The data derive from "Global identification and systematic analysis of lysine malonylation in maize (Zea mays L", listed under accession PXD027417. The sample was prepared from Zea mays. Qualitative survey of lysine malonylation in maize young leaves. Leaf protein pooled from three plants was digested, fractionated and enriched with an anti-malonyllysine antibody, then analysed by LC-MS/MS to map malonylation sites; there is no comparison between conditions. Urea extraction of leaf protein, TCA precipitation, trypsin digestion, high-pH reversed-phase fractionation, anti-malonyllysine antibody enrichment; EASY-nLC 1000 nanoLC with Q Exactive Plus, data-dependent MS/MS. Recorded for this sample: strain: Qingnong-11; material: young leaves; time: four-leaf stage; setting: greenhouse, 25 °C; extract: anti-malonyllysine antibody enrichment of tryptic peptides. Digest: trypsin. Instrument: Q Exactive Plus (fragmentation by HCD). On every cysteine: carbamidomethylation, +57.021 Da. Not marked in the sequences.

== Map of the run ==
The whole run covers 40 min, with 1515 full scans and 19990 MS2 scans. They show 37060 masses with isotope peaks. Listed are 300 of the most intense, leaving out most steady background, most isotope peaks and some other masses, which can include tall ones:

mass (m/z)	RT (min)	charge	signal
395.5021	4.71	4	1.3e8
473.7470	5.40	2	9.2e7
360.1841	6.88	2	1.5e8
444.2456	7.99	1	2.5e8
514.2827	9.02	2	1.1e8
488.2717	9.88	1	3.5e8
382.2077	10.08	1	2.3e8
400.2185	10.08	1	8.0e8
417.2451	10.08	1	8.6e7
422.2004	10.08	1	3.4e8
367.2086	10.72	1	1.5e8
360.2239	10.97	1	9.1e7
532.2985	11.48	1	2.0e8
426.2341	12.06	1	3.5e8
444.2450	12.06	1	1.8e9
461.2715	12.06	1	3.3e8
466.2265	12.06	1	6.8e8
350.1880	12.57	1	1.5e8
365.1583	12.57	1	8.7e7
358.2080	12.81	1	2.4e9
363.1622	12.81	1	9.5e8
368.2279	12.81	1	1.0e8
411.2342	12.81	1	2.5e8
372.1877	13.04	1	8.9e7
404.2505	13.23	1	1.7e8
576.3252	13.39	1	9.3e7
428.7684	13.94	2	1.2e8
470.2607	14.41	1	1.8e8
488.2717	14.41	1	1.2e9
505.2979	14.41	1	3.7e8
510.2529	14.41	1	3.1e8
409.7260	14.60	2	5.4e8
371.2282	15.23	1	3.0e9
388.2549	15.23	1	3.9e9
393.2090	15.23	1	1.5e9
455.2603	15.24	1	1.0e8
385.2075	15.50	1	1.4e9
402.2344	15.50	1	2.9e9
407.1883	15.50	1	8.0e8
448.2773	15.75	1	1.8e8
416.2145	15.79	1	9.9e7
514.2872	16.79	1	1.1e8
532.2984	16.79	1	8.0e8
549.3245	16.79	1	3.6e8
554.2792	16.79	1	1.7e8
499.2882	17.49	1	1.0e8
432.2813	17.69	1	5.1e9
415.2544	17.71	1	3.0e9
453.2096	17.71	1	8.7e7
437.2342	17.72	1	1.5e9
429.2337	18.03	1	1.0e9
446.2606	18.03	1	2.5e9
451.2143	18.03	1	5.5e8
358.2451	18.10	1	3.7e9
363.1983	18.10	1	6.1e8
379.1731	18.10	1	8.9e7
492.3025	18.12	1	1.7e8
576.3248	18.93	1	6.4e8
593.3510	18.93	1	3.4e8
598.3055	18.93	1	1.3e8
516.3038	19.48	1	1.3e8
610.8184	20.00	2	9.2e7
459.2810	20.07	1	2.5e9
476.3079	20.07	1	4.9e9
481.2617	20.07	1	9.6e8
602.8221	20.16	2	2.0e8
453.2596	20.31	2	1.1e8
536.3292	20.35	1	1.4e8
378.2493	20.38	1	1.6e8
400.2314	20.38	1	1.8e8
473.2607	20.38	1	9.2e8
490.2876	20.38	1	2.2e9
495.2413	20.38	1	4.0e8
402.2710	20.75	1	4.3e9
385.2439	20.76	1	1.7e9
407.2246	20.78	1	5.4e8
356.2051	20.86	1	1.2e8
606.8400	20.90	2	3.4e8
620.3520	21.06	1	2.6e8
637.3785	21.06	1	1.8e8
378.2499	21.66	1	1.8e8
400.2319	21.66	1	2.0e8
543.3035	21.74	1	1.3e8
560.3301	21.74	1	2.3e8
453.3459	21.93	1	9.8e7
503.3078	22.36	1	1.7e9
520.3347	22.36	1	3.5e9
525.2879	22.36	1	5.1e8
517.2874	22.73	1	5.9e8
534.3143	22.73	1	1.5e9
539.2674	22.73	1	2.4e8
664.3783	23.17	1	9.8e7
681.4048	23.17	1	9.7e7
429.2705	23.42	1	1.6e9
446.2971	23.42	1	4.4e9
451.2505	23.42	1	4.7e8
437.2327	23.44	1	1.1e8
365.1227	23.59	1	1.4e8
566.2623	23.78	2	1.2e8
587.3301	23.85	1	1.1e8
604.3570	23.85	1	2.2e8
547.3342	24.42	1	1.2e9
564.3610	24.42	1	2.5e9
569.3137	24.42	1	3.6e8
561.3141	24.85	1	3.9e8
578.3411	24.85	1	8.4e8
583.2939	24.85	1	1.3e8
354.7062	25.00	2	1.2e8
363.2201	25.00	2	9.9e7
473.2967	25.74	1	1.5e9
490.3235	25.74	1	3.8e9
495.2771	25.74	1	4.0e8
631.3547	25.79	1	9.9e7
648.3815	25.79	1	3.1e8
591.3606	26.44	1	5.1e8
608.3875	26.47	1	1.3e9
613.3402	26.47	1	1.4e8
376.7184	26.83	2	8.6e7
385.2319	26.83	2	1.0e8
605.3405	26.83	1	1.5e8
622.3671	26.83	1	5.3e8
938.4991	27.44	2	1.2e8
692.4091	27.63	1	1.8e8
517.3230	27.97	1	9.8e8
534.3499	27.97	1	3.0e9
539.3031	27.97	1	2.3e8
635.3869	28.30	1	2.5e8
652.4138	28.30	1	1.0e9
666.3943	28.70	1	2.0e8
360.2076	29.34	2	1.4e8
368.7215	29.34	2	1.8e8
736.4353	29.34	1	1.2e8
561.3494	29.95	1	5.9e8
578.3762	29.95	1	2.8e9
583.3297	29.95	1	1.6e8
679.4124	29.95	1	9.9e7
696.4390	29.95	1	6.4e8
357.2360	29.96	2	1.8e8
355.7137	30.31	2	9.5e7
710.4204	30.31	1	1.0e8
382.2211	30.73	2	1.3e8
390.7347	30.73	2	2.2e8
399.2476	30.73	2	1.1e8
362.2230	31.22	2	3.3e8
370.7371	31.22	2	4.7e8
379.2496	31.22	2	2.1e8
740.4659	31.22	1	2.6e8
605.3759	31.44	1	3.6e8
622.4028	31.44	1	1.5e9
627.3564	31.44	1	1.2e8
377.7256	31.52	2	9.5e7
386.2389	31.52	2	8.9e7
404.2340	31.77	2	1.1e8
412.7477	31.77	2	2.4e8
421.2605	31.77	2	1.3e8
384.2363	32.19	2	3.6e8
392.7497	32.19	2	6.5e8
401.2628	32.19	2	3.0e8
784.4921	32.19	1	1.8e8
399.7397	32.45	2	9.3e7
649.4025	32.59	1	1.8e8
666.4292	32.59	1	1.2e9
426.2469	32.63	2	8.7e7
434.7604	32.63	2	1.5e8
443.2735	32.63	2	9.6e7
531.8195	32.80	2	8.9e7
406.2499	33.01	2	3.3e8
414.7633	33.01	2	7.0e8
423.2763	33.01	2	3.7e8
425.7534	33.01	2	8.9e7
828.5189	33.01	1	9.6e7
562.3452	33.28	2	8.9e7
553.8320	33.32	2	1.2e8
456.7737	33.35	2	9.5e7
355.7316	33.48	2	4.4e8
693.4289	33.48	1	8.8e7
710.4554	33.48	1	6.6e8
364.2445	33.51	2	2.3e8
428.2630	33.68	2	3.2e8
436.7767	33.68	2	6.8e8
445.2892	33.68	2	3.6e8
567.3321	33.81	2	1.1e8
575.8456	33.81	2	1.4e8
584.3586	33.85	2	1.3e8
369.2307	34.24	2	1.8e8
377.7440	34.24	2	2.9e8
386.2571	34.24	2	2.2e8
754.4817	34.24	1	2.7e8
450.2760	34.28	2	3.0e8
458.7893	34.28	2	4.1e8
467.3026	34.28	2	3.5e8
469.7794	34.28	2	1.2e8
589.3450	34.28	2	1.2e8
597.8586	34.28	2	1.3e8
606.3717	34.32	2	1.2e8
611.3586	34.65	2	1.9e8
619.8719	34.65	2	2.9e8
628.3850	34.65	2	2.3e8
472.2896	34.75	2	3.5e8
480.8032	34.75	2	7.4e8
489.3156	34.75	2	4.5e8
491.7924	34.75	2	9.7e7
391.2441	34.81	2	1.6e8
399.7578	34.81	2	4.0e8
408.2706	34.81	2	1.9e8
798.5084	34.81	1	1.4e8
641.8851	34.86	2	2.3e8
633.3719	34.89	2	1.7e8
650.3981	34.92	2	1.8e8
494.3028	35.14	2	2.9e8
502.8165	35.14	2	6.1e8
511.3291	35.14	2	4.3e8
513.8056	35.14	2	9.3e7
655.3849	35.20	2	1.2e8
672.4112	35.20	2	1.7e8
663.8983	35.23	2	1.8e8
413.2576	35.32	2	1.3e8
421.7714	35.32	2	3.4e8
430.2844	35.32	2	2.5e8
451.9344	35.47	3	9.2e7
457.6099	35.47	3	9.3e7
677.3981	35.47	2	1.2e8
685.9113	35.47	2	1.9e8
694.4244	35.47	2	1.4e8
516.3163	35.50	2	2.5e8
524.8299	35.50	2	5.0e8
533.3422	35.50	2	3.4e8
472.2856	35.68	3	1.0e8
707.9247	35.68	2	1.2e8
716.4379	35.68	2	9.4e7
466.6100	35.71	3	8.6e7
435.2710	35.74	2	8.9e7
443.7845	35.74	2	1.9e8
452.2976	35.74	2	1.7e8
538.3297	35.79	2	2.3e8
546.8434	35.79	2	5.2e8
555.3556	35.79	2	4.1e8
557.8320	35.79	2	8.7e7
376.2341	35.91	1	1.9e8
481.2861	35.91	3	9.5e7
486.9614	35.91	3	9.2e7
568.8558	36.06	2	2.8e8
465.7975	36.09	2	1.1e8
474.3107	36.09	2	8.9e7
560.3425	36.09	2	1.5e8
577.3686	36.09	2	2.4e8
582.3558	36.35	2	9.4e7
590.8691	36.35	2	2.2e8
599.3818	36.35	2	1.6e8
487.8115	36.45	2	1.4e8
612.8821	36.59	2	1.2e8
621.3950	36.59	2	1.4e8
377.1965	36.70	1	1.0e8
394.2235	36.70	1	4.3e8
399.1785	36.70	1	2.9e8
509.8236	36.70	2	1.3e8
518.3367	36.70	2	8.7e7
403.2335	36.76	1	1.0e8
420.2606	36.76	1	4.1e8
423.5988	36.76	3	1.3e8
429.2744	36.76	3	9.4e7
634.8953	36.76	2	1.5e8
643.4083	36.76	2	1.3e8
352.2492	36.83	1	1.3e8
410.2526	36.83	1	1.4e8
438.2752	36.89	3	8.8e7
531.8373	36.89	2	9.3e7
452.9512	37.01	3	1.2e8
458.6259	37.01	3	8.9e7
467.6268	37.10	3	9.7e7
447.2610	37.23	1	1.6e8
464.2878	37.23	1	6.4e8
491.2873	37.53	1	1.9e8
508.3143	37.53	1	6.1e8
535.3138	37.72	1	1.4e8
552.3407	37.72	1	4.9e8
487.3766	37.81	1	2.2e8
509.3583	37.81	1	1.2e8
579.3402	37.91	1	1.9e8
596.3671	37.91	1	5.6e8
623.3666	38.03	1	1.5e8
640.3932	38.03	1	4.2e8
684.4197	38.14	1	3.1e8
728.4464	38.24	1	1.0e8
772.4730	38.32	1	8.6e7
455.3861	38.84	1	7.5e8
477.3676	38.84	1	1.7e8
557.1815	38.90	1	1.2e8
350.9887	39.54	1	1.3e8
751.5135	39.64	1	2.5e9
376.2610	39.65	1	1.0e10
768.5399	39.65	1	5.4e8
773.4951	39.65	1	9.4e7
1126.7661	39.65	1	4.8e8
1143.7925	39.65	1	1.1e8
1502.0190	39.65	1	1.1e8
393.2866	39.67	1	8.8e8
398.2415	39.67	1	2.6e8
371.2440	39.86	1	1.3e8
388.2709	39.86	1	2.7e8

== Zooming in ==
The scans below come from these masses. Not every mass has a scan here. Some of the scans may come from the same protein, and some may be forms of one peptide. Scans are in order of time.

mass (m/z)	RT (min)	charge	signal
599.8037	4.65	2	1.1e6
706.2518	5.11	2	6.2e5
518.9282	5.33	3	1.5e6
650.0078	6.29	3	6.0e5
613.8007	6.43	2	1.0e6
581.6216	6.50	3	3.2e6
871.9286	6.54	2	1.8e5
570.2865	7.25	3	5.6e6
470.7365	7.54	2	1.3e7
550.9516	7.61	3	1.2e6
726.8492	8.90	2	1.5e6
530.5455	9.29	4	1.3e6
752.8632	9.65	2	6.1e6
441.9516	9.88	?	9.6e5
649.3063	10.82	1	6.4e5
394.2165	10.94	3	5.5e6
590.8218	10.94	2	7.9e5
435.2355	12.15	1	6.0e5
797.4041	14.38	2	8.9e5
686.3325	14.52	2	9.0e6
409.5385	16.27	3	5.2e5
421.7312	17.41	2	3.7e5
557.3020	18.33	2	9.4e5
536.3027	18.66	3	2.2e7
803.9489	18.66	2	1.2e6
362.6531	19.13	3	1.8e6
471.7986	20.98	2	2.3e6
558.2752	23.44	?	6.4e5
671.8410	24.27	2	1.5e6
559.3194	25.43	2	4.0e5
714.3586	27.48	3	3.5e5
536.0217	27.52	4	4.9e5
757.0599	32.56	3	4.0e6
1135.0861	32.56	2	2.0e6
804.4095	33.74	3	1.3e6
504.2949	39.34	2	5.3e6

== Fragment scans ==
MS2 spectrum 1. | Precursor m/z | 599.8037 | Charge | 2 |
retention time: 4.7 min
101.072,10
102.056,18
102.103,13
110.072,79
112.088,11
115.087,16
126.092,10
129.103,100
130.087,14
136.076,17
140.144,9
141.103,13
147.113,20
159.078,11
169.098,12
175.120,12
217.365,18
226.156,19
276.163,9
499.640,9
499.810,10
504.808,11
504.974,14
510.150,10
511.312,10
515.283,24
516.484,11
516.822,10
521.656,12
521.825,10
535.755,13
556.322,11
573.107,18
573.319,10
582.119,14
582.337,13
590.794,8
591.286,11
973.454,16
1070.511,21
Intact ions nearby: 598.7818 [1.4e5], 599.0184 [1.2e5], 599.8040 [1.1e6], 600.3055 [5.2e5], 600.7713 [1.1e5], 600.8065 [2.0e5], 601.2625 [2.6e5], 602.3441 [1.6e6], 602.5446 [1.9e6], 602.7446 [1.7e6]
Best hit: KPAEEEPAAEK [0.99]
Source protein: Histone H2B.2 (P30756)
Assignments:
147.113 y1
515.283 y5
973.454 y9
1070.511 y10
535.755 y10^2+
226.156 b2
129.103 y1-H2O
130.087 y1-NH3
590.794 p-H2O^2+
591.286 p-NH3^2+
102.056 E immonium

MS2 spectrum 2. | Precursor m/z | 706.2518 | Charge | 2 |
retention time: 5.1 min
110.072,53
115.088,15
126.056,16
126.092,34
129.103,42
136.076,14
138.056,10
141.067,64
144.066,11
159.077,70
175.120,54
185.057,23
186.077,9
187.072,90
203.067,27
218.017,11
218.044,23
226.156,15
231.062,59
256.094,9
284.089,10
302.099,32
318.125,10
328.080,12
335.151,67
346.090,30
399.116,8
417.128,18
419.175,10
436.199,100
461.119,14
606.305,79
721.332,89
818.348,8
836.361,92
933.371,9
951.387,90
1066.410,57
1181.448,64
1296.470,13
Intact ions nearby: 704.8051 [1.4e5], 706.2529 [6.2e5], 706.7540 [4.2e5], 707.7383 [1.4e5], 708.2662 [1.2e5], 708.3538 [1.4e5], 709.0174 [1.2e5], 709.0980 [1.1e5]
Best hit: ADDDDDDK[Malonyl]TCR [0.90]
Source protein: O-methyltransferase ZRP4 (B6T9T0)
Assignments:
175.120 y1
335.151 y2
436.199 y3
187.072 b2
302.099 b3
417.128 b4
318.125 y2-NH3
419.175 y3-NH3
284.089 b3-H2O
399.116 b4-H2O
159.077 a2
346.090 internal DDD
461.119 internal DDDD

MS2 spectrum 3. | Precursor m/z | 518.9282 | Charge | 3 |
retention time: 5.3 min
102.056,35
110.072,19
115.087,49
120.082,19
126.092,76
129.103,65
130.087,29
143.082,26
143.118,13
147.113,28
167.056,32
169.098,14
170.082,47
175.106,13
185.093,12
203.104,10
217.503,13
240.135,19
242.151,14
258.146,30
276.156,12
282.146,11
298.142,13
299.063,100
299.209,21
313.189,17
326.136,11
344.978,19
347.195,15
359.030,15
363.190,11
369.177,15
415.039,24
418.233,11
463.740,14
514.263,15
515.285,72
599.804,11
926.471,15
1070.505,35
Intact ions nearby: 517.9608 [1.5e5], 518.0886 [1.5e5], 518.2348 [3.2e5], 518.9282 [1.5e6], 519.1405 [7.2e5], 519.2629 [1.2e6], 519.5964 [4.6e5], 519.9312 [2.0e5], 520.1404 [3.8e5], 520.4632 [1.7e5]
Compared with scan 1, this peptide measures about 356.17 Da heavier. Shared peaks include scan 1's y1, y5 and y10.
Best hit: AAK[Malonyl]KPAEEEPAAEK [0.75]; alternatively AAKK[Malonyl]PAEEEPAAEK [0.15]
Source protein: Histone H2B.2 (P30756)
Assignments (first sequence):
147.113 y1
276.156 y2
347.195 y3
418.233 y4
515.285 y5
258.146 y5^2+
1070.505 y10
599.804 y11^2+
143.082 b2
129.103 y1-H2O
130.087 y1-NH3
115.087 a2
240.135 internal PAA
298.142 internal PAE
369.177 internal EPAA
102.056 E immonium

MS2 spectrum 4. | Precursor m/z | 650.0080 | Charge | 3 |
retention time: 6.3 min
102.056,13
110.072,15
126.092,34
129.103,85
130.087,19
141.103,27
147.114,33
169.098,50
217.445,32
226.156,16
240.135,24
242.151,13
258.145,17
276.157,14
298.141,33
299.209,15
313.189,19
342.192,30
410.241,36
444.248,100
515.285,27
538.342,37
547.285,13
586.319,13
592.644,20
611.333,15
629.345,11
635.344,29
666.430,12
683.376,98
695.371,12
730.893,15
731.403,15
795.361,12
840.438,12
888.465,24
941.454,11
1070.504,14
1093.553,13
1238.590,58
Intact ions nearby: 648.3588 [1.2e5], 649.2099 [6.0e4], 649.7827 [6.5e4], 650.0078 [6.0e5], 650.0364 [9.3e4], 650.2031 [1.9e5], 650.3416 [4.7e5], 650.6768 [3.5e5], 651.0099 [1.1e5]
Best hit: KPAAKK[Malonyl]PAEEEPAAPAEK [0.55]; alternatively KPAAK[Malonyl]KPAEEEPAAPAEK [0.30]; alternatively K[Malonyl]PAAKKPAEEEPAAPAEK [0.15]
Source protein: a variant or close relative of Histone H2B.2 (P30756)
Assignments (first sequence):
147.114 y1
276.157 y2
444.248 y4
515.285 y5
258.145 y5^2+
586.319 y6
683.376 y7
342.192 y7^2+
941.454 y9
1070.504 y10
1238.590 y12
226.156 b2
129.103 y1-H2O
130.087 y1-NH3
141.103 internal PA-CO
169.098 internal PA
240.135 internal PAA
298.141 internal PAE
102.056 E immonium

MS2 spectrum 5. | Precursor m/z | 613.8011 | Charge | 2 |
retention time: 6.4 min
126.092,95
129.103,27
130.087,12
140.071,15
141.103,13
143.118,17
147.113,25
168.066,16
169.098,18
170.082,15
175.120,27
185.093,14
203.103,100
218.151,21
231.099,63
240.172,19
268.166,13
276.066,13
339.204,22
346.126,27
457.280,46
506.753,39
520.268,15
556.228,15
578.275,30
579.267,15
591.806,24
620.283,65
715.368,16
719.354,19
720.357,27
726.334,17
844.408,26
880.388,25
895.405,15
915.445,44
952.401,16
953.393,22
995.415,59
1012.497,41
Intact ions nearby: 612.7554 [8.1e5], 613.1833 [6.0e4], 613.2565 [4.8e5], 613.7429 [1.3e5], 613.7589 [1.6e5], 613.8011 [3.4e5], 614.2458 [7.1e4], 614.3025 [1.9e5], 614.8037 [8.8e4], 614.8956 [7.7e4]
Best hit: K[Malonyl]PAEEEPAAAK [0.99]
Source protein: a variant or close relative of Histone H2B.2 (P30756)
Assignments:
147.113 y1
218.151 y2
457.280 y5
715.368 y7
844.408 y8
915.445 y9
1012.497 y10
506.753 y10^2+
129.103 y1-H2O
130.087 y1-NH3
556.228 internal PAEEE

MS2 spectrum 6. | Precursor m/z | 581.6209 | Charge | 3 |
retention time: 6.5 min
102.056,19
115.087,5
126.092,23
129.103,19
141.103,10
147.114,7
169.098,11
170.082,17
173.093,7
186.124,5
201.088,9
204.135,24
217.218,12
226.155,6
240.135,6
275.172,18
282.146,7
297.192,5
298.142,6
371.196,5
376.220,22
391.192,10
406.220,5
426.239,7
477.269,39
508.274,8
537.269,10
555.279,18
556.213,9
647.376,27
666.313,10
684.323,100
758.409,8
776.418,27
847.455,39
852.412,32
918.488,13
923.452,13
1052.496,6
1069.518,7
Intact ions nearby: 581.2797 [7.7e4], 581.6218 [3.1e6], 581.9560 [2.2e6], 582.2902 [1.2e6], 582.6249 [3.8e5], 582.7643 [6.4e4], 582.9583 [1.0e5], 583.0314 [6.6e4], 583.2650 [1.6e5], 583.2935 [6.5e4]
Best hit: KPAEEEPAAEK[Malonyl]TTAGK [0.99]
Source protein: a variant or close relative of Histone H2B.2 (P30756)
Assignments:
147.114 y1
204.135 y2
275.172 y3
376.220 y4
477.269 y5
226.155 b2
297.192 b3
426.239 b4
555.279 b5
684.323 b6
391.192 b7^2+
852.412 b8
923.452 b9
1052.496 b10
129.103 y1-H2O
186.124 y2-H2O
537.269 b5-H2O
666.313 b6-H2O
141.103 internal PA-CO
169.098 internal PA
173.093 internal TA
201.088 internal AE
240.135 internal PAA
298.142 internal PAE
102.056 E immonium

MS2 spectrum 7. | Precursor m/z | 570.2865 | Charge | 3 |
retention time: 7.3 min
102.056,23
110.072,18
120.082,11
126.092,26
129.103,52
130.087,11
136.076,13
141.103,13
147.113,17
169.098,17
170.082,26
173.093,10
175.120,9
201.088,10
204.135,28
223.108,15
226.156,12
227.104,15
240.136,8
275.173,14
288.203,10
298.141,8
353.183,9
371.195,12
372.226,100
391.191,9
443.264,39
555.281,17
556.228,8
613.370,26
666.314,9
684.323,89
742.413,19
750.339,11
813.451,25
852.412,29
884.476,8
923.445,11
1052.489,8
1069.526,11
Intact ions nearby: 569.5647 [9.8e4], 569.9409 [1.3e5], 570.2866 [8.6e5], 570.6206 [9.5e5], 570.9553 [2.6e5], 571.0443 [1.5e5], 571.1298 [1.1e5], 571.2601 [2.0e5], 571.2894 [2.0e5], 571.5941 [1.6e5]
Best hit: KPAEEEPAAEK[Malonyl]APAGK [0.99]
Source protein: Histone H2B.2 (P30756)
Assignments:
147.113 y1
204.135 y2
275.173 y3
372.226 y4
443.264 y5
226.156 b2
555.281 b5
684.323 b6
391.191 b7^2+
852.412 b8
923.445 b9
1052.489 b10
129.103 y1-H2O
130.087 y1-NH3
666.314 b6-H2O
141.103 internal PA-CO
169.098 internal PA
173.093 internal AE-CO
201.088 internal AE
227.104 internal EP
240.136 internal PAA
298.141 internal PAE
556.228 internal PAEEE
102.056 E immonium

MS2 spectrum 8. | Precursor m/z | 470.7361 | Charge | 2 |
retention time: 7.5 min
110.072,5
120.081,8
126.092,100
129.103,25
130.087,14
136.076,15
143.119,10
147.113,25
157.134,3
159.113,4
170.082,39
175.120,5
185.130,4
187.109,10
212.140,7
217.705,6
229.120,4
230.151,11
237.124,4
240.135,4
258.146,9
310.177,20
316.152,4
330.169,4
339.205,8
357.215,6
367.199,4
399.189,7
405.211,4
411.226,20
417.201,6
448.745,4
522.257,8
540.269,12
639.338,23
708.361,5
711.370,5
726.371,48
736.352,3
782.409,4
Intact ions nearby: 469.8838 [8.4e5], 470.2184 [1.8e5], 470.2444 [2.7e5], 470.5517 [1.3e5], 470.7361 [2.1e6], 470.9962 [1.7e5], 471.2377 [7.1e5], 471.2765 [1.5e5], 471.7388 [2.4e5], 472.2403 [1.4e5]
Best hit: K[Malonyl]SVETYK [0.99]
Source protein: Histone H2B.2 (P30756)
Assignments:
147.113 y1
310.177 y2
411.226 y3
540.269 y4
639.338 y5
726.371 y6
316.152 b5^2+
129.103 y1-H2O
130.087 y1-NH3
522.257 y4-H2O
708.361 y6-H2O
187.109 a1
229.120 internal VE
330.169 internal VET
417.201 internal SVET
136.076 Y immonium

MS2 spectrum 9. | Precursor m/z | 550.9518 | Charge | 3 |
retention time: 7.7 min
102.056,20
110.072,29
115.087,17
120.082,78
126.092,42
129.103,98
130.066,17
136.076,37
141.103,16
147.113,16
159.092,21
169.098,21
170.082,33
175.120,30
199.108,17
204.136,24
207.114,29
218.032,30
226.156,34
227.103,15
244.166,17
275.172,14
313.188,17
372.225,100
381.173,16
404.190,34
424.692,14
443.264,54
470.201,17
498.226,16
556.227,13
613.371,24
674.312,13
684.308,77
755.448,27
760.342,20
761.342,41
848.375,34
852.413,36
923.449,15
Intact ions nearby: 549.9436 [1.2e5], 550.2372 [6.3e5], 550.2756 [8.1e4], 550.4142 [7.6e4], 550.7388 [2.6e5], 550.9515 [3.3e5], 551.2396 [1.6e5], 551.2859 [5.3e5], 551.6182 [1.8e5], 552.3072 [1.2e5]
Best hit: KPAEEEPAAAK[Malonyl]APAGK [0.99]
Source protein: a variant or close relative of Histone H2B.2 (P30756)
Assignments:
147.113 y1
204.136 y2
275.172 y3
372.225 y4
443.264 y5
226.156 b2
852.413 b8
923.449 b9
129.103 y1-H2O
556.227 internal PAEEE
102.056 E immonium

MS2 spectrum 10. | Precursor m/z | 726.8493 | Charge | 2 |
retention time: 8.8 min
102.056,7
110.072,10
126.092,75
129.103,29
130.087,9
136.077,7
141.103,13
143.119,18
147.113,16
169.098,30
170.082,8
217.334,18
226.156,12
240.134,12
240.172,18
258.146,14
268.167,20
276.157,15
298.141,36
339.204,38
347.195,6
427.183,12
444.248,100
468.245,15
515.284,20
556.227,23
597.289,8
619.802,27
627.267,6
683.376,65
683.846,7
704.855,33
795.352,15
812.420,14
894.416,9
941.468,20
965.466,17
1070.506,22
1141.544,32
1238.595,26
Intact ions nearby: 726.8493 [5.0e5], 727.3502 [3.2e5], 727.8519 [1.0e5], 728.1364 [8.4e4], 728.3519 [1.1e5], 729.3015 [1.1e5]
Best hit: K[Malonyl]PAEEEPAAPAEK [0.99]
Source protein: a variant or close relative of Histone H2B.2 (P30756)
Assignments:
147.113 y1
276.157 y2
347.195 y3
444.248 y4
515.284 y5
683.376 y7
812.420 y8
941.468 y9
1070.506 y10
1141.544 y11
1238.595 y12
619.802 y12^2+
129.103 y1-H2O
130.087 y1-NH3
258.146 y2-H2O
141.103 internal PA-CO
169.098 internal PA
240.134 internal PAA
298.141 internal PAE
427.183 internal PAEE
556.227 internal PAEEE
102.056 E immonium

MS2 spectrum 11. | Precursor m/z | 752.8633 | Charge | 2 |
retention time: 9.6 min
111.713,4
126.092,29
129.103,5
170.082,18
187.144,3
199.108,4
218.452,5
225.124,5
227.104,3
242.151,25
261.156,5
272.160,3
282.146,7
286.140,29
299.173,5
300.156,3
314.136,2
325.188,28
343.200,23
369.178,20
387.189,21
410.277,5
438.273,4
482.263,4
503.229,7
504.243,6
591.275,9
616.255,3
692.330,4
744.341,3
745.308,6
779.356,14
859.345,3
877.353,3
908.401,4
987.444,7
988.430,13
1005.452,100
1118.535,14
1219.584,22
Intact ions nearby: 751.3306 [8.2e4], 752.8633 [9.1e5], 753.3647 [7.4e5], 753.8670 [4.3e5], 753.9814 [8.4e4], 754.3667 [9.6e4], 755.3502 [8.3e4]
Best hit: AK[Malonyl]TLPESTSNENK [0.99]
Source protein: Acyl-CoA-binding protein1 (ZEAMMB73_Zm00001d024518, A0A1D6IZQ8)
Assignments:
261.156 y2
504.243 y4
591.275 y5
779.356 y7
908.401 y8
1005.452 y9
503.229 y9^2+
1118.535 y10
1219.584 y11
286.140 b2
387.189 b3
129.103 y1-H2O
987.444 y9-H2O
988.430 y9-NH3
369.178 b3-H2O
482.263 b4-H2O
199.108 internal PE-CO
227.104 internal PE
314.136 internal PES
616.255 internal PESTSN

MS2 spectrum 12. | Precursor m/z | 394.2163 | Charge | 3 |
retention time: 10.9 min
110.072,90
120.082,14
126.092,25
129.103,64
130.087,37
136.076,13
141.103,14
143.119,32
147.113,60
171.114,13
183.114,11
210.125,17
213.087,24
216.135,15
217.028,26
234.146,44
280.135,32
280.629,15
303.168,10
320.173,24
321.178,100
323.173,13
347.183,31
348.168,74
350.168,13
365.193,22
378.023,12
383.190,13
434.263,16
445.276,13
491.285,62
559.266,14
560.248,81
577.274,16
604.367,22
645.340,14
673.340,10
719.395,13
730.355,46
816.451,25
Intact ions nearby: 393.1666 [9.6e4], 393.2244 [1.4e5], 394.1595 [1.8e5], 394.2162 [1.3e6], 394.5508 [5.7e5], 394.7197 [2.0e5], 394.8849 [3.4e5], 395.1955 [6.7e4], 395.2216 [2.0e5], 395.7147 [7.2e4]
Best hit: QVHPDIGISSK [0.99]
Source protein: Histone H2B.2 (P30756)
Assignments:
147.113 y1
234.146 y2
321.178 y3
434.263 y4
491.285 y5
604.367 y6
719.395 y7
816.451 y8
365.193 b3
577.274 b5
129.103 y1-H2O
130.087 y1-NH3
216.135 y2-H2O
303.168 y3-H2O
210.125 b2-H2O
347.183 b3-H2O
348.168 b3-NH3
559.266 b5-H2O
560.248 b5-NH3
280.135 b5-H2O^2+
280.629 b5-NH3^2+
673.340 b6-NH3
730.355 b7-NH3
143.119 internal IG-CO
171.114 internal IG
213.087 internal PD
383.190 internal PDIG
110.072 H immonium

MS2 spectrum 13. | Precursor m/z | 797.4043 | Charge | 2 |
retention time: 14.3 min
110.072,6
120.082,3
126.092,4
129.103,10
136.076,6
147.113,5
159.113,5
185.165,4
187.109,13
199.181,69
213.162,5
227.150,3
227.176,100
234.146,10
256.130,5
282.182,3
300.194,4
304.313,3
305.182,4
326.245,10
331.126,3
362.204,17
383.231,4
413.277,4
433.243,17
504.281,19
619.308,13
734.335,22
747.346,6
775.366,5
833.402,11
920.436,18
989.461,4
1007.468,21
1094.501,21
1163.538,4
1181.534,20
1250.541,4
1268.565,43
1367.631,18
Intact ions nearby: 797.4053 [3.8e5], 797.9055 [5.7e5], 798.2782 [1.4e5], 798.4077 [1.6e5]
Best hit: LLVSSSSSVDDAAGASK [0.99]
Source protein: O-methyltransferase ZRP4 (B6T9T0)
Assignments:
147.113 y1
234.146 y2
305.182 y3
362.204 y4
433.243 y5
504.281 y6
619.308 y7
734.335 y8
833.402 y9
920.436 y10
1007.468 y11
1094.501 y12
1181.534 y13
1268.565 y14
1367.631 y15
227.176 b2
326.245 b3
413.277 b4
129.103 y1-H2O
989.461 y11-H2O
199.181 a2
159.113 internal VS-CO
185.165 internal LV-CO
187.109 internal VS
213.162 internal LV
282.182 internal LVS-H2O
300.194 internal LVS

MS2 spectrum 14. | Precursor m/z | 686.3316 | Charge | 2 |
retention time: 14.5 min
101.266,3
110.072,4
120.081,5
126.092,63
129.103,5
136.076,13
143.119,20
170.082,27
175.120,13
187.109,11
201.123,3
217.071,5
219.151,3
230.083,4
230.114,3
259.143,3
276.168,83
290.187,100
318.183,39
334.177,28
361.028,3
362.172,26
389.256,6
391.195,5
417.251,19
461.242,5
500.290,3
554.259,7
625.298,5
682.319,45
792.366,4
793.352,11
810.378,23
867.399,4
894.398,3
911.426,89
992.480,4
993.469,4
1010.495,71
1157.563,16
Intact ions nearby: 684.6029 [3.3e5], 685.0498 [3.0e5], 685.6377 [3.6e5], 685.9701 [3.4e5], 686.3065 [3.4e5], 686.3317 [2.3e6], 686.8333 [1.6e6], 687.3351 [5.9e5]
Best hit: K[Malonyl]FVTQGAYDTR [0.99]
Source protein: Vacuolar proton pump subunit B (Zm00014a_028919, A0A3L6DHI4)
Assignments:
175.120 y1
276.168 y2
391.195 y3
554.259 y4
625.298 y5
682.319 y6
810.378 y7
911.426 y8
1010.495 y9
1157.563 y10
362.172 b2
461.242 b3
259.143 y2-NH3
792.366 y7-H2O
793.352 y7-NH3
894.398 y8-NH3
992.480 y9-H2O
993.469 y9-NH3
187.109 a1
334.177 a2
201.123 internal VT
230.114 internal TQ
120.081 F immonium
136.076 Y immonium

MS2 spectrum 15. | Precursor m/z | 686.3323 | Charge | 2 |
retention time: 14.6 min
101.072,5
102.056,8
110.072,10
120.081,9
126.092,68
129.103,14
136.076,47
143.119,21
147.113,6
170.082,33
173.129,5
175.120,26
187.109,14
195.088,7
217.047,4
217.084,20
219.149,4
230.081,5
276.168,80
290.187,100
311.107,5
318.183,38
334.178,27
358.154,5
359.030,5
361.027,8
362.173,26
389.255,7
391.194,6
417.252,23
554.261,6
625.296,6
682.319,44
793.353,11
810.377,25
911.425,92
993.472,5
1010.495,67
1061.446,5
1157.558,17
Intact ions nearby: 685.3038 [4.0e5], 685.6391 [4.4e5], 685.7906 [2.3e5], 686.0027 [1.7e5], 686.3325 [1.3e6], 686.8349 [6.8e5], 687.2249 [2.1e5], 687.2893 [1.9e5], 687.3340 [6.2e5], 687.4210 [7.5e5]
Same precursor as scan 14 and at about the same time. Shared peaks include that scan's y3, y4, y5, y6, y7, y8, y9 and y10.
Best hit: K[Malonyl]FVTQGAYDTR [0.99]
Source protein: Vacuolar proton pump subunit B (Zm00014a_028919, A0A3L6DHI4)
Assignments:
175.120 y1
276.168 y2
391.194 y3
554.261 y4
625.296 y5
682.319 y6
810.377 y7
911.425 y8
1010.495 y9
1157.558 y10
362.173 b2
793.353 y7-NH3
993.472 y9-NH3
187.109 a1
334.178 a2
217.084 internal DT
101.072 Q immonium
120.081 F immonium
136.076 Y immonium

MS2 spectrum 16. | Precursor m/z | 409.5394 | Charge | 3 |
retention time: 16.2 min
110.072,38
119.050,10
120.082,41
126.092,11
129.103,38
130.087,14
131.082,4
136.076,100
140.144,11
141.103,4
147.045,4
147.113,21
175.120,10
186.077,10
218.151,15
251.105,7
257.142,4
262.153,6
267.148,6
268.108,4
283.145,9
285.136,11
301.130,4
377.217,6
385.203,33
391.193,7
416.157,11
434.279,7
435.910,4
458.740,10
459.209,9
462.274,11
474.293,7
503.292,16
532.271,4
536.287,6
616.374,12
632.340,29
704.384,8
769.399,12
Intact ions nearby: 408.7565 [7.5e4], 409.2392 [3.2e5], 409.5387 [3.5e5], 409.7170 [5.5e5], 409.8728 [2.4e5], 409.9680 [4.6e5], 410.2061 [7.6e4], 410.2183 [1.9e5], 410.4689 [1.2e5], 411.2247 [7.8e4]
Best hit: YFFHEQISR [0.99]
Source protein: Gamma carbonic anhydrase 1 mitochondrial (ZEAMMB73_Zm00001d008215, A0A1D6FAY0)
Assignments:
175.120 y1
262.153 y2
503.292 y4
632.340 y5
769.399 y6
385.203 y6^2+
257.142 y6^3+
458.740 y7^2+
532.271 y8^2+
283.145 a2
285.136 internal FH
110.072 H immonium
120.082 F immonium
136.076 Y immonium

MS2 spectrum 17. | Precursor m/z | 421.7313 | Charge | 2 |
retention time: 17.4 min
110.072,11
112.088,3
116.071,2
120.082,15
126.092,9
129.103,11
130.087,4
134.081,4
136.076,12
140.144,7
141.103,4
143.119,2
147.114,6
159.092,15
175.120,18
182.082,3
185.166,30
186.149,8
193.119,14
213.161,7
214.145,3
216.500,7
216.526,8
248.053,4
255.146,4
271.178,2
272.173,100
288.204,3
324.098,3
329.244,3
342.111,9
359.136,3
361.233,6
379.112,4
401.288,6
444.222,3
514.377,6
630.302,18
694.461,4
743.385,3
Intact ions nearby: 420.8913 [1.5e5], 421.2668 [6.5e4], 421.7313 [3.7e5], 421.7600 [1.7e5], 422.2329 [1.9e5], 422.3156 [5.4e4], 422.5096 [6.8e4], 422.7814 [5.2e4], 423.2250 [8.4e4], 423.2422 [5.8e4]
Best hit: VLWGDPR [0.99]
Source protein: Growth-regulating factor (B4FI68)
Assignments:
175.120 y1
272.173 y2
444.222 y4
630.302 y5
743.385 y6
213.161 b2
255.146 y2-NH3
185.166 a2
359.136 internal WGD
112.088 R-NH3 immonium
159.092 W immonium

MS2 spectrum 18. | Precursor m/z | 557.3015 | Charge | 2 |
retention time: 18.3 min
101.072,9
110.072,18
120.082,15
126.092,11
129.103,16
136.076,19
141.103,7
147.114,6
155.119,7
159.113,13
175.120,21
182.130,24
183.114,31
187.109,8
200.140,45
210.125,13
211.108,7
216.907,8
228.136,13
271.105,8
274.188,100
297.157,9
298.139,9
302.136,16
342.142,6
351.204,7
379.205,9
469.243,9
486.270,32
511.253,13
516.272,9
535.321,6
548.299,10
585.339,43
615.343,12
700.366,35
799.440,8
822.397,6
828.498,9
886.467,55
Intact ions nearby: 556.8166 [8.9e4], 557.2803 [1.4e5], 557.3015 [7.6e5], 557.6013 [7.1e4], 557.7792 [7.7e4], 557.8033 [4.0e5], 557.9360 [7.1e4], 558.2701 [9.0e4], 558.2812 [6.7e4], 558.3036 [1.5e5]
Best hit: QVSVDVPDVR [0.99]
Source protein: FtsH6-Zea mays FtsH protease (B6T8X2)
Assignments:
175.120 y1
274.188 y2
486.270 y4
585.339 y5
700.366 y6
799.440 y7
886.467 y8
228.136 b2
469.243 y4-NH3
210.125 b2-H2O
211.108 b2-NH3
297.157 b3-H2O
298.139 b3-NH3
511.253 b5-H2O
822.397 b8-H2O
101.072 a1
200.140 a2
548.299 p-H2O^2+
159.113 internal VS-CO
187.109 internal VS
302.136 internal SVD

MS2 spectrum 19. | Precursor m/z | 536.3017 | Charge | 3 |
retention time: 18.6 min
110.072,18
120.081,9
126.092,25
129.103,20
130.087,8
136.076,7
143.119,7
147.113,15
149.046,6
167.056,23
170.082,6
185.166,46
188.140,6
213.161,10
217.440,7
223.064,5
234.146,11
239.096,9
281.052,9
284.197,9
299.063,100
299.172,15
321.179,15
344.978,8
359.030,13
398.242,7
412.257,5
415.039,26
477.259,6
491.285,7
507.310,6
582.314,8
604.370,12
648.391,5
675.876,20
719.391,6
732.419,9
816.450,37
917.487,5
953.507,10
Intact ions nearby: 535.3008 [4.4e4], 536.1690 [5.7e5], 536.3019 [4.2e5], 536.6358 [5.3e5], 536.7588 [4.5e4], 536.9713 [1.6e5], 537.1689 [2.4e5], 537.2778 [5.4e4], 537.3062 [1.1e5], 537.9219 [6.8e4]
Against scan 12, the neutral mass is about 426.26 Da heavier. Recurring here: that scan's y1, y2, y3, y5, y6, y7 and y8.
Best hit: VLK[Malonyl]QVHPDIGISSK [0.99]
Source protein: Histone H2B.2 (P30756)
Assignments:
147.113 y1
234.146 y2
321.179 y3
491.285 y5
604.370 y6
719.391 y7
816.450 y8
953.507 y9
477.259 y9^2+
213.161 b2
129.103 y1-H2O
130.087 y1-NH3
582.314 y11-NH3^2+
185.166 a2
284.197 internal IGI
110.072 H immonium

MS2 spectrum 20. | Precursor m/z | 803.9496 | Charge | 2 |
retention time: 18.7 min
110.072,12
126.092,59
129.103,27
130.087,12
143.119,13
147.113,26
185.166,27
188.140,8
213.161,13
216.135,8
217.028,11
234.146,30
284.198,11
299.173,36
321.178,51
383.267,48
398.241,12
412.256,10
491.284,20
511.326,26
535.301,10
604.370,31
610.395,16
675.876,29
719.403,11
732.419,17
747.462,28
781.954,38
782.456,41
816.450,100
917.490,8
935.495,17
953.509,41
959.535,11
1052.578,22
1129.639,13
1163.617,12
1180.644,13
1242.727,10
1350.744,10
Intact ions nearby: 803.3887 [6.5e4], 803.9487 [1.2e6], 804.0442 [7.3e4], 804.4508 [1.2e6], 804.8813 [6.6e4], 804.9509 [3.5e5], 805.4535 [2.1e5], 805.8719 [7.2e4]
The same neutral mass as scan 19, at another charge and at about the same time. Shared peaks include that scan's y1, y2, y3, y5, y6, y7, y8 and y9.
Best hit: VLK[Malonyl]QVHPDIGISSK [0.99]
Source protein: Histone H2B.2 (P30756)
Assignments:
147.113 y1
234.146 y2
321.178 y3
491.284 y5
604.370 y6
719.403 y7
816.450 y8
953.509 y9
1052.578 y10
1180.644 y11
213.161 b2
129.103 y1-H2O
130.087 y1-NH3
216.135 y2-H2O
935.495 y9-H2O
1163.617 y11-NH3
185.166 a2
284.198 internal IGI
110.072 H immonium

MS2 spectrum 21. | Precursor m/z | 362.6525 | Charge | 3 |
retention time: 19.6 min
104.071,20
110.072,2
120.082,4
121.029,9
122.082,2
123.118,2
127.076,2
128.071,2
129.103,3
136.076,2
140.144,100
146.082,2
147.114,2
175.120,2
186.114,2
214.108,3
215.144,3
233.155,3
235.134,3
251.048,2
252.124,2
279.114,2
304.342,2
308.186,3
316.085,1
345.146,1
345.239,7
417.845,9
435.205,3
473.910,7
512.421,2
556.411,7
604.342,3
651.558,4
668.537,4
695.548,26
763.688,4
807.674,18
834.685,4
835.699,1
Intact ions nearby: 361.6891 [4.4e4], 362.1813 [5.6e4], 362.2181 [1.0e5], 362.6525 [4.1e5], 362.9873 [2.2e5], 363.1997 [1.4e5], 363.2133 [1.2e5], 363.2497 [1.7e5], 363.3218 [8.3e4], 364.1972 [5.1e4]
Best hit: not identified

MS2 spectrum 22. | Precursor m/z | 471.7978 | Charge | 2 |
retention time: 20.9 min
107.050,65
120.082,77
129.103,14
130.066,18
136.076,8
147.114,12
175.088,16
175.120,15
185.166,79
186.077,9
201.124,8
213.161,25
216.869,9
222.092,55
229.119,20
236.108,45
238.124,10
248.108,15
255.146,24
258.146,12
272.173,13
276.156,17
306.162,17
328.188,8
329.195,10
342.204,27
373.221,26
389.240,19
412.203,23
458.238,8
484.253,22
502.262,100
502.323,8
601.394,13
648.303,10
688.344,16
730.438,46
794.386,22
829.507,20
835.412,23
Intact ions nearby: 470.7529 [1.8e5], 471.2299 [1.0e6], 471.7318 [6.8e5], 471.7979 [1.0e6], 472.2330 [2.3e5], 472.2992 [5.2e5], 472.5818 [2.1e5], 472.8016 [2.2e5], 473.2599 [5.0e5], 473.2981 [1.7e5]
Best hit: IVEVLIEK [0.99]
Source protein: FtsH6-Zea mays FtsH protease (B6T8X2)
Assignments:
147.114 y1
276.156 y2
389.240 y3
502.323 y4
601.394 y5
730.438 y6
829.507 y7
213.161 b2
342.204 b3
129.103 y1-H2O
258.146 y2-H2O
185.166 a2
328.188 internal VEV

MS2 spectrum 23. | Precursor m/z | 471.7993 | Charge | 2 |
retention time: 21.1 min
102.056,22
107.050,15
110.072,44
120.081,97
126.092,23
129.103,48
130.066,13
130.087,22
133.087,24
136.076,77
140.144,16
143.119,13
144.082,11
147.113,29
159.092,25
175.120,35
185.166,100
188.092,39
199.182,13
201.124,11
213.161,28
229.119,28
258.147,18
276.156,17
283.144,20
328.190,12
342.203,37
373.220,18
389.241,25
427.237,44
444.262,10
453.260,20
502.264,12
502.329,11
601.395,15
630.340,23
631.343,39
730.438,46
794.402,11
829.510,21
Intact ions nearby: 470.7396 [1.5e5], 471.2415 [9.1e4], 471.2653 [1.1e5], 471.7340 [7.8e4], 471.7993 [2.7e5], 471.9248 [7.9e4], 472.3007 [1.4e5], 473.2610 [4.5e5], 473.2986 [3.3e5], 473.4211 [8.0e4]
The same precursor as scan 22 and at about the same time. The peaks in common include scan 22's b3, y1, y2, y3, y4, y5, y6 and y7.
Best hit: IVEVLIEK [0.99]
Source protein: FtsH6-Zea mays FtsH protease (B6T8X2)
Assignments:
147.113 y1
276.156 y2
389.241 y3
502.329 y4
601.395 y5
730.438 y6
829.510 y7
213.161 b2
342.203 b3
129.103 y1-H2O
130.087 y1-NH3
258.147 y2-H2O
185.166 a2
328.190 internal VEV
102.056 E immonium

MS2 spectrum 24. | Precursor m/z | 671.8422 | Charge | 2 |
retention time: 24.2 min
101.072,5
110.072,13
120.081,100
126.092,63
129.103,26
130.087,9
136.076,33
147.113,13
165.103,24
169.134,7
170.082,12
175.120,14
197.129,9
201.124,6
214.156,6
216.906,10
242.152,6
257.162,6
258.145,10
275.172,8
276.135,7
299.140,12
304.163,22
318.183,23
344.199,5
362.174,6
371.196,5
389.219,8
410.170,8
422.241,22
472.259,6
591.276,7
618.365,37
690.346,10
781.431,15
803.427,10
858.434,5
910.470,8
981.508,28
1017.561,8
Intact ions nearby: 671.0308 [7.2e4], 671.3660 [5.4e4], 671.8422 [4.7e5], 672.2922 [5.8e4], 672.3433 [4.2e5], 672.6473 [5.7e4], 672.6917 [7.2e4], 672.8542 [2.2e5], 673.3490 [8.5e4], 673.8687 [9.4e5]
Best hit: FK[Malonyl]AEYPVFQK [0.99]
Source protein: Glutathione peroxidase (LOC100283257, A0A804RAM7)
Assignments:
147.113 y1
275.172 y2
422.241 y3
618.365 y5
781.431 y6
910.470 y7
981.508 y8
362.174 b2
129.103 y1-H2O
130.087 y1-NH3
257.162 y2-H2O
258.145 y2-NH3
169.134 internal PV-CO
197.129 internal PV
276.135 internal FQ
344.199 internal PVF
472.259 internal PVFQ
101.072 Q immonium
120.081 F immonium
136.076 Y immonium

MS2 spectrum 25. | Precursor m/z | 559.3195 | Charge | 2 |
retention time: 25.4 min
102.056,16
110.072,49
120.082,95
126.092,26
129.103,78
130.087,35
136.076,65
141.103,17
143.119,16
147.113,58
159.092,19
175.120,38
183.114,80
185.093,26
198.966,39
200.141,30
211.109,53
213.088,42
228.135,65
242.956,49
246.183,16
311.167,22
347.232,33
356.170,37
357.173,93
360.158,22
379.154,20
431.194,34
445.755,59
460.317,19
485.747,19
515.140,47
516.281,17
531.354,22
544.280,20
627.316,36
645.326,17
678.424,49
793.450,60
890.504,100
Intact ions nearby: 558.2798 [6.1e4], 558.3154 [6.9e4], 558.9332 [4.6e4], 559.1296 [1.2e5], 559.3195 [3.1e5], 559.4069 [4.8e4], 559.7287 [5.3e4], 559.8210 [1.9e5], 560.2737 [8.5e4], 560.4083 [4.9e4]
Best hit: LNPDFALTVK [0.99]
Source protein: Rhodanese-like domain-containing protein 9 chloroplastic (ZEAMMB73_Zm00001d019899, A0A1D6I0S8)
Assignments:
147.113 y1
246.183 y2
347.232 y3
460.317 y4
531.354 y5
678.424 y6
793.450 y7
890.504 y8
445.755 y8^2+
228.135 b2
129.103 y1-H2O
130.087 y1-NH3
211.109 b2-NH3
200.141 a2
185.093 internal PD-CO
213.088 internal PD
360.158 internal PDF
431.194 internal PDFA
544.280 internal PDFAL
645.326 internal PDFALT
120.082 F immonium

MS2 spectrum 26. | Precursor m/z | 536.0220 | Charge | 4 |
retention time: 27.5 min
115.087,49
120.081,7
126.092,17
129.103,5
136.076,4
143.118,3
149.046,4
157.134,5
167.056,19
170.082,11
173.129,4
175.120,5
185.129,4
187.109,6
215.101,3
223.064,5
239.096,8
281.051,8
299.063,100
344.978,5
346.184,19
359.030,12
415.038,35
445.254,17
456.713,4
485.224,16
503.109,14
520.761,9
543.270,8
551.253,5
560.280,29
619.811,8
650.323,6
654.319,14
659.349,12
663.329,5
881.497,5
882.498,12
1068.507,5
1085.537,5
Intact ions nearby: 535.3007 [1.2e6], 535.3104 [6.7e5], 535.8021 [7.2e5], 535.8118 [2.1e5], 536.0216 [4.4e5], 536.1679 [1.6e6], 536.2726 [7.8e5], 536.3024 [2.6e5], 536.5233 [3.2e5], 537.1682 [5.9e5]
Best hit: RCPHVFDGVK[Malonyl]SLVDVGGGR [0.99]
Source protein: O-methyltransferase ZRP4 (B6T9T0)
Assignments:
175.120 y1
346.184 y4
445.254 y5
560.280 y6
659.349 y7
551.253 b4
650.323 b5
456.713 b7^2+
485.224 b8^2+
1068.507 b9
120.081 F immonium

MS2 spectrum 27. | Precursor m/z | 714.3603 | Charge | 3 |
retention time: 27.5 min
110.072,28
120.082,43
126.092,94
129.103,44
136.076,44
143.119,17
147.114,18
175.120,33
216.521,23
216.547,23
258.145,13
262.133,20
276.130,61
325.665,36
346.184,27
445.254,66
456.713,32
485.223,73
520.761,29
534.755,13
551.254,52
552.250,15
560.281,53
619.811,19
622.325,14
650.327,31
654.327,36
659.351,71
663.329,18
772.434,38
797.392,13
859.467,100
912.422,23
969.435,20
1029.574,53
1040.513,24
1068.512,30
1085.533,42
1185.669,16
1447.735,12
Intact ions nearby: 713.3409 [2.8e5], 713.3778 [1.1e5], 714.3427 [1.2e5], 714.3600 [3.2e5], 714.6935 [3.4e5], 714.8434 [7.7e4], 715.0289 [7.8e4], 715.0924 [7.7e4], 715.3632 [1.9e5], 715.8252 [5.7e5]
Same neutral mass as scan 26, in a different charge state and at about the same time. The peaks in common include scan 26's b7^2+, b8^2+, b9, y1, y4, y5, y6 and y7.
Best hit: RCPHVFDGVK[Malonyl]SLVDVGGGR [0.99]
Source protein: O-methyltransferase ZRP4 (B6T9T0)
Assignments:
175.120 y1
346.184 y4
445.254 y5
560.281 y6
659.351 y7
772.434 y8
859.467 y9
551.254 b4
276.130 b4^2+
650.327 b5
325.665 b5^2+
797.392 b6
912.422 b7
456.713 b7^2+
969.435 b8
485.223 b8^2+
1068.512 b9
534.755 b9^2+
622.325 a5
1040.513 a9
110.072 H immonium
120.082 F immonium
552.250 b4 13C

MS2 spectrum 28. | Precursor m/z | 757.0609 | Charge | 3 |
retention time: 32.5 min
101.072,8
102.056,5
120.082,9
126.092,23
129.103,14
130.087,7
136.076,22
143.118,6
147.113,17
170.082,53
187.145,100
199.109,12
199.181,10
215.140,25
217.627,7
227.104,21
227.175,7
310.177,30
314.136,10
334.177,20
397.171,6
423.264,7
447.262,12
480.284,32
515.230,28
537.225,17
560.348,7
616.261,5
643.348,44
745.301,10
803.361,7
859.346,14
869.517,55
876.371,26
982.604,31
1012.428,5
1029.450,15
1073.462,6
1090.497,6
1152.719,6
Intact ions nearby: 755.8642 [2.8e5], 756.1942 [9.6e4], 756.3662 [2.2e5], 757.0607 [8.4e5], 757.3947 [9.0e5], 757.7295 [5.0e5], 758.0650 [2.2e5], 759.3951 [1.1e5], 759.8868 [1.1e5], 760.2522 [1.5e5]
Best hit: TLPESTSNENK[Malonyl]LILYGLYK [0.99]
Source protein: Acyl-CoA-binding protein1 (ZEAMMB73_Zm00001d024518, A0A1D6IZQ8)
Assignments:
147.113 y1
310.177 y2
423.264 y3
480.284 y4
643.348 y5
869.517 y7
982.604 y8
215.140 b2
129.103 y1-H2O
130.087 y1-NH3
187.145 a2
199.109 internal PE-CO
199.181 internal LI-CO
227.104 internal PE
227.175 internal LI
314.136 internal PES
334.177 internal LYG
447.262 internal ILYG
616.261 internal PESTSN
102.056 E immonium
136.076 Y immonium

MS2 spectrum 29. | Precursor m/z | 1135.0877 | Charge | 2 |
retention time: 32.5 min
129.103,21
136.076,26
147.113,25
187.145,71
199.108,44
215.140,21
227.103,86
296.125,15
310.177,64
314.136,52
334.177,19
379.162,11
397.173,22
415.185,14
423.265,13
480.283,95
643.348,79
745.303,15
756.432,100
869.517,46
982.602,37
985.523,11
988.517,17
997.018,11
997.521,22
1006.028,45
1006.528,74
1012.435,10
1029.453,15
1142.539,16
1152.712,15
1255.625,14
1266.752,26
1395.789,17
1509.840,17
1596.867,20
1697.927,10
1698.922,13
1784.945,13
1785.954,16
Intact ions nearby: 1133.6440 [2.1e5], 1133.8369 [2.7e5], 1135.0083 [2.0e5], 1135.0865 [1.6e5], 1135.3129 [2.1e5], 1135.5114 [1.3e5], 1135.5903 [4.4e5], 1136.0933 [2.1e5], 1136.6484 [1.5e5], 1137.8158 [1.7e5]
Same neutral mass as scan 28, at another charge and at about the same time. Recurring here: scan 28's b2, y1, y2, y3, y4, y5, y7 and y8.
Best hit: TLPESTSNENK[Malonyl]LILYGLYK [0.99]
Source protein: Acyl-CoA-binding protein1 (ZEAMMB73_Zm00001d024518, A0A1D6IZQ8)
Assignments:
147.113 y1
310.177 y2
423.265 y3
480.283 y4
643.348 y5
756.432 y6
869.517 y7
982.602 y8
215.140 b2
129.103 y1-H2O
187.145 a2
199.108 internal PE-CO
227.103 internal PE
296.125 internal PES-H2O
314.136 internal PES
334.177 internal LYG
415.185 internal PEST
136.076 Y immonium

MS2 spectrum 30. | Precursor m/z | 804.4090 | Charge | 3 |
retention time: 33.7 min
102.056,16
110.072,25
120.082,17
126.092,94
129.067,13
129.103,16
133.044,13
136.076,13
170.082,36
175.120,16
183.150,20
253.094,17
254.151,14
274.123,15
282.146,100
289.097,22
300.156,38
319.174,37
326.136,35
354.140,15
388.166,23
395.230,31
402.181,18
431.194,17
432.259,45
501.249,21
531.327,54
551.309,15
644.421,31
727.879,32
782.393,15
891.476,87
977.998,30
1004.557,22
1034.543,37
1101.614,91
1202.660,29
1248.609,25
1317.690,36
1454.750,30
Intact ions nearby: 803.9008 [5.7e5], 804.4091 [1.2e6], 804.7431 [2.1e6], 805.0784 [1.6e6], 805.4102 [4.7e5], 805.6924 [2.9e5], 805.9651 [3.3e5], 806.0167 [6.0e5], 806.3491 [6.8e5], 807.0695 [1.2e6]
Best hit: EK[Malonyl]LCQVIHDTPLSCLVIGSR [0.99]
Source protein: Growth-regulating factor (B4FI68)
Assignments:
175.120 y1
319.174 y3
432.259 y4
531.327 y5
891.476 y8
1004.557 y9
1101.614 y10
551.309 y10^2+
1202.660 y11
1317.690 y12
1454.750 y13
727.879 y13^2+
977.998 y17^2+
1034.543 y18^2+
326.136 b2-H2O
102.056 a1
253.094 internal HD
274.123 internal LC
289.097 internal CQ
354.140 internal HDT
388.166 internal CQV
402.181 internal LCQ
501.249 internal LCQV
110.072 H immonium
133.044 C(cam) immonium

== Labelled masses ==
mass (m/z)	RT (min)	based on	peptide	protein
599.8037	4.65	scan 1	KPAEEEPAAEK	Histone H2B.2 (P30756)
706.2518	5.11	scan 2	ADDDDDDK[Malonyl]TCR	O-methyltransferase ZRP4 (B6T9T0)
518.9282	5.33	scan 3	AAK[Malonyl]KPAEEEPAAEK (site uncertain)	Histone H2B.2 (P30756)
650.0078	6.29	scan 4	KPAAKK[Malonyl]PAEEEPAAPAEK (site uncertain)	a variant or close relative of Histone H2B.2 (P30756)
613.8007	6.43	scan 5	K[Malonyl]PAEEEPAAAK	a variant or close relative of Histone H2B.2 (P30756)
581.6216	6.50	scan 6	KPAEEEPAAEK[Malonyl]TTAGK	a variant or close relative of Histone H2B.2 (P30756)
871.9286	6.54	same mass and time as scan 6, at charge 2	KPAEEEPAAEK[Malonyl]TTAGK	a variant or close relative of Histone H2B.2 (P30756)
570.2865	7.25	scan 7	KPAEEEPAAEK[Malonyl]APAGK	Histone H2B.2 (P30756)
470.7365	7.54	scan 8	K[Malonyl]SVETYK	Histone H2B.2 (P30756)
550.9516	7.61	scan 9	KPAEEEPAAAK[Malonyl]APAGK	a variant or close relative of Histone H2B.2 (P30756)
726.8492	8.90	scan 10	K[Malonyl]PAEEEPAAPAEK	a variant or close relative of Histone H2B.2 (P30756)
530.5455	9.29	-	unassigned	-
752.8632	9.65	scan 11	AK[Malonyl]TLPESTSNENK	Acyl-CoA-binding protein1 (A0A1D6IZQ8)
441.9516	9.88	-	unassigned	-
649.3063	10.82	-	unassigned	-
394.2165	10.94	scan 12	QVHPDIGISSK	Histone H2B.2 (P30756)
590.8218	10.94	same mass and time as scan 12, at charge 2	QVHPDIGISSK	Histone H2B.2 (P30756)
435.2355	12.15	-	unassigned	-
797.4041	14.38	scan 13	LLVSSSSSVDDAAGASK	O-methyltransferase ZRP4 (B6T9T0)
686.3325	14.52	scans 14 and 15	K[Malonyl]FVTQGAYDTR	Vacuolar proton pump subunit B (A0A3L6DHI4)
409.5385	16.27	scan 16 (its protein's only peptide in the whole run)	YFFHEQISR	Gamma carbonic anhydrase 1 mitochondrial (A0A1D6FAY0) (rests on one peptide)
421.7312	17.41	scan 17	VLWGDPR	Growth-regulating factor (B4FI68)
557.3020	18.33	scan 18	QVSVDVPDVR	FtsH6-Zea mays FtsH protease (B6T8X2)
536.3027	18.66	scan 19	VLK[Malonyl]QVHPDIGISSK	Histone H2B.2 (P30756)
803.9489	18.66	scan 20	VLK[Malonyl]QVHPDIGISSK	Histone H2B.2 (P30756)
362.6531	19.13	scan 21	unassigned	-
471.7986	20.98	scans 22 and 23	IVEVLIEK	FtsH6-Zea mays FtsH protease (B6T8X2)
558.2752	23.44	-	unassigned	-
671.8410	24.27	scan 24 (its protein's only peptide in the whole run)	FK[Malonyl]AEYPVFQK	Glutathione peroxidase (A0A804RAM7) (rests on one peptide)
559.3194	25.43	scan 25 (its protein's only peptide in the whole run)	LNPDFALTVK	Rhodanese-like domain-containing protein 9 chloroplastic (A0A1D6I0S8) (rests on one peptide)
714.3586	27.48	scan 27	RCPHVFDGVK[Malonyl]SLVDVGGGR	O-methyltransferase ZRP4 (B6T9T0)
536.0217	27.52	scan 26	RCPHVFDGVK[Malonyl]SLVDVGGGR	O-methyltransferase ZRP4 (B6T9T0)
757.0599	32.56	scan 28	TLPESTSNENK[Malonyl]LILYGLYK	Acyl-CoA-binding protein1 (A0A1D6IZQ8)
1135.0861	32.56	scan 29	TLPESTSNENK[Malonyl]LILYGLYK	Acyl-CoA-binding protein1 (A0A1D6IZQ8)
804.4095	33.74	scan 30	EK[Malonyl]LCQVIHDTPLSCLVIGSR	Growth-regulating factor (B4FI68)
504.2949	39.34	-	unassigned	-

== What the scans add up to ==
- Scans 1, 3, 4, 5, 6, 7, 8, 9, 10, 12, 19 and 20: 11 peptides of Histone H2B.2 (P30756) or of its close relatives.
- Scans 2, 13, 26 and 27: 3 peptides of O-methyltransferase ZRP4 (B6T9T0). These scans cover residues 112-128, 210-228 and 326-336 of its 387 residues.
- Scans 11, 28 and 29: 2 peptides of Acyl-CoA-binding protein1 (ZEAMMB73_Zm00001d024518, A0A1D6IZQ8). These scans cover residues 14-34 of its 106 residues.
- Scans 17 and 30: 2 peptides of Growth-regulating factor (B4FI68). These scans cover residues 254-280 of its 315 residues.
- Scans 18, 22 and 23: 2 peptides of FtsH6-Zea mays FtsH protease (B6T8X2). These scans cover residues 378-387 and 635-642 of its 677 residues.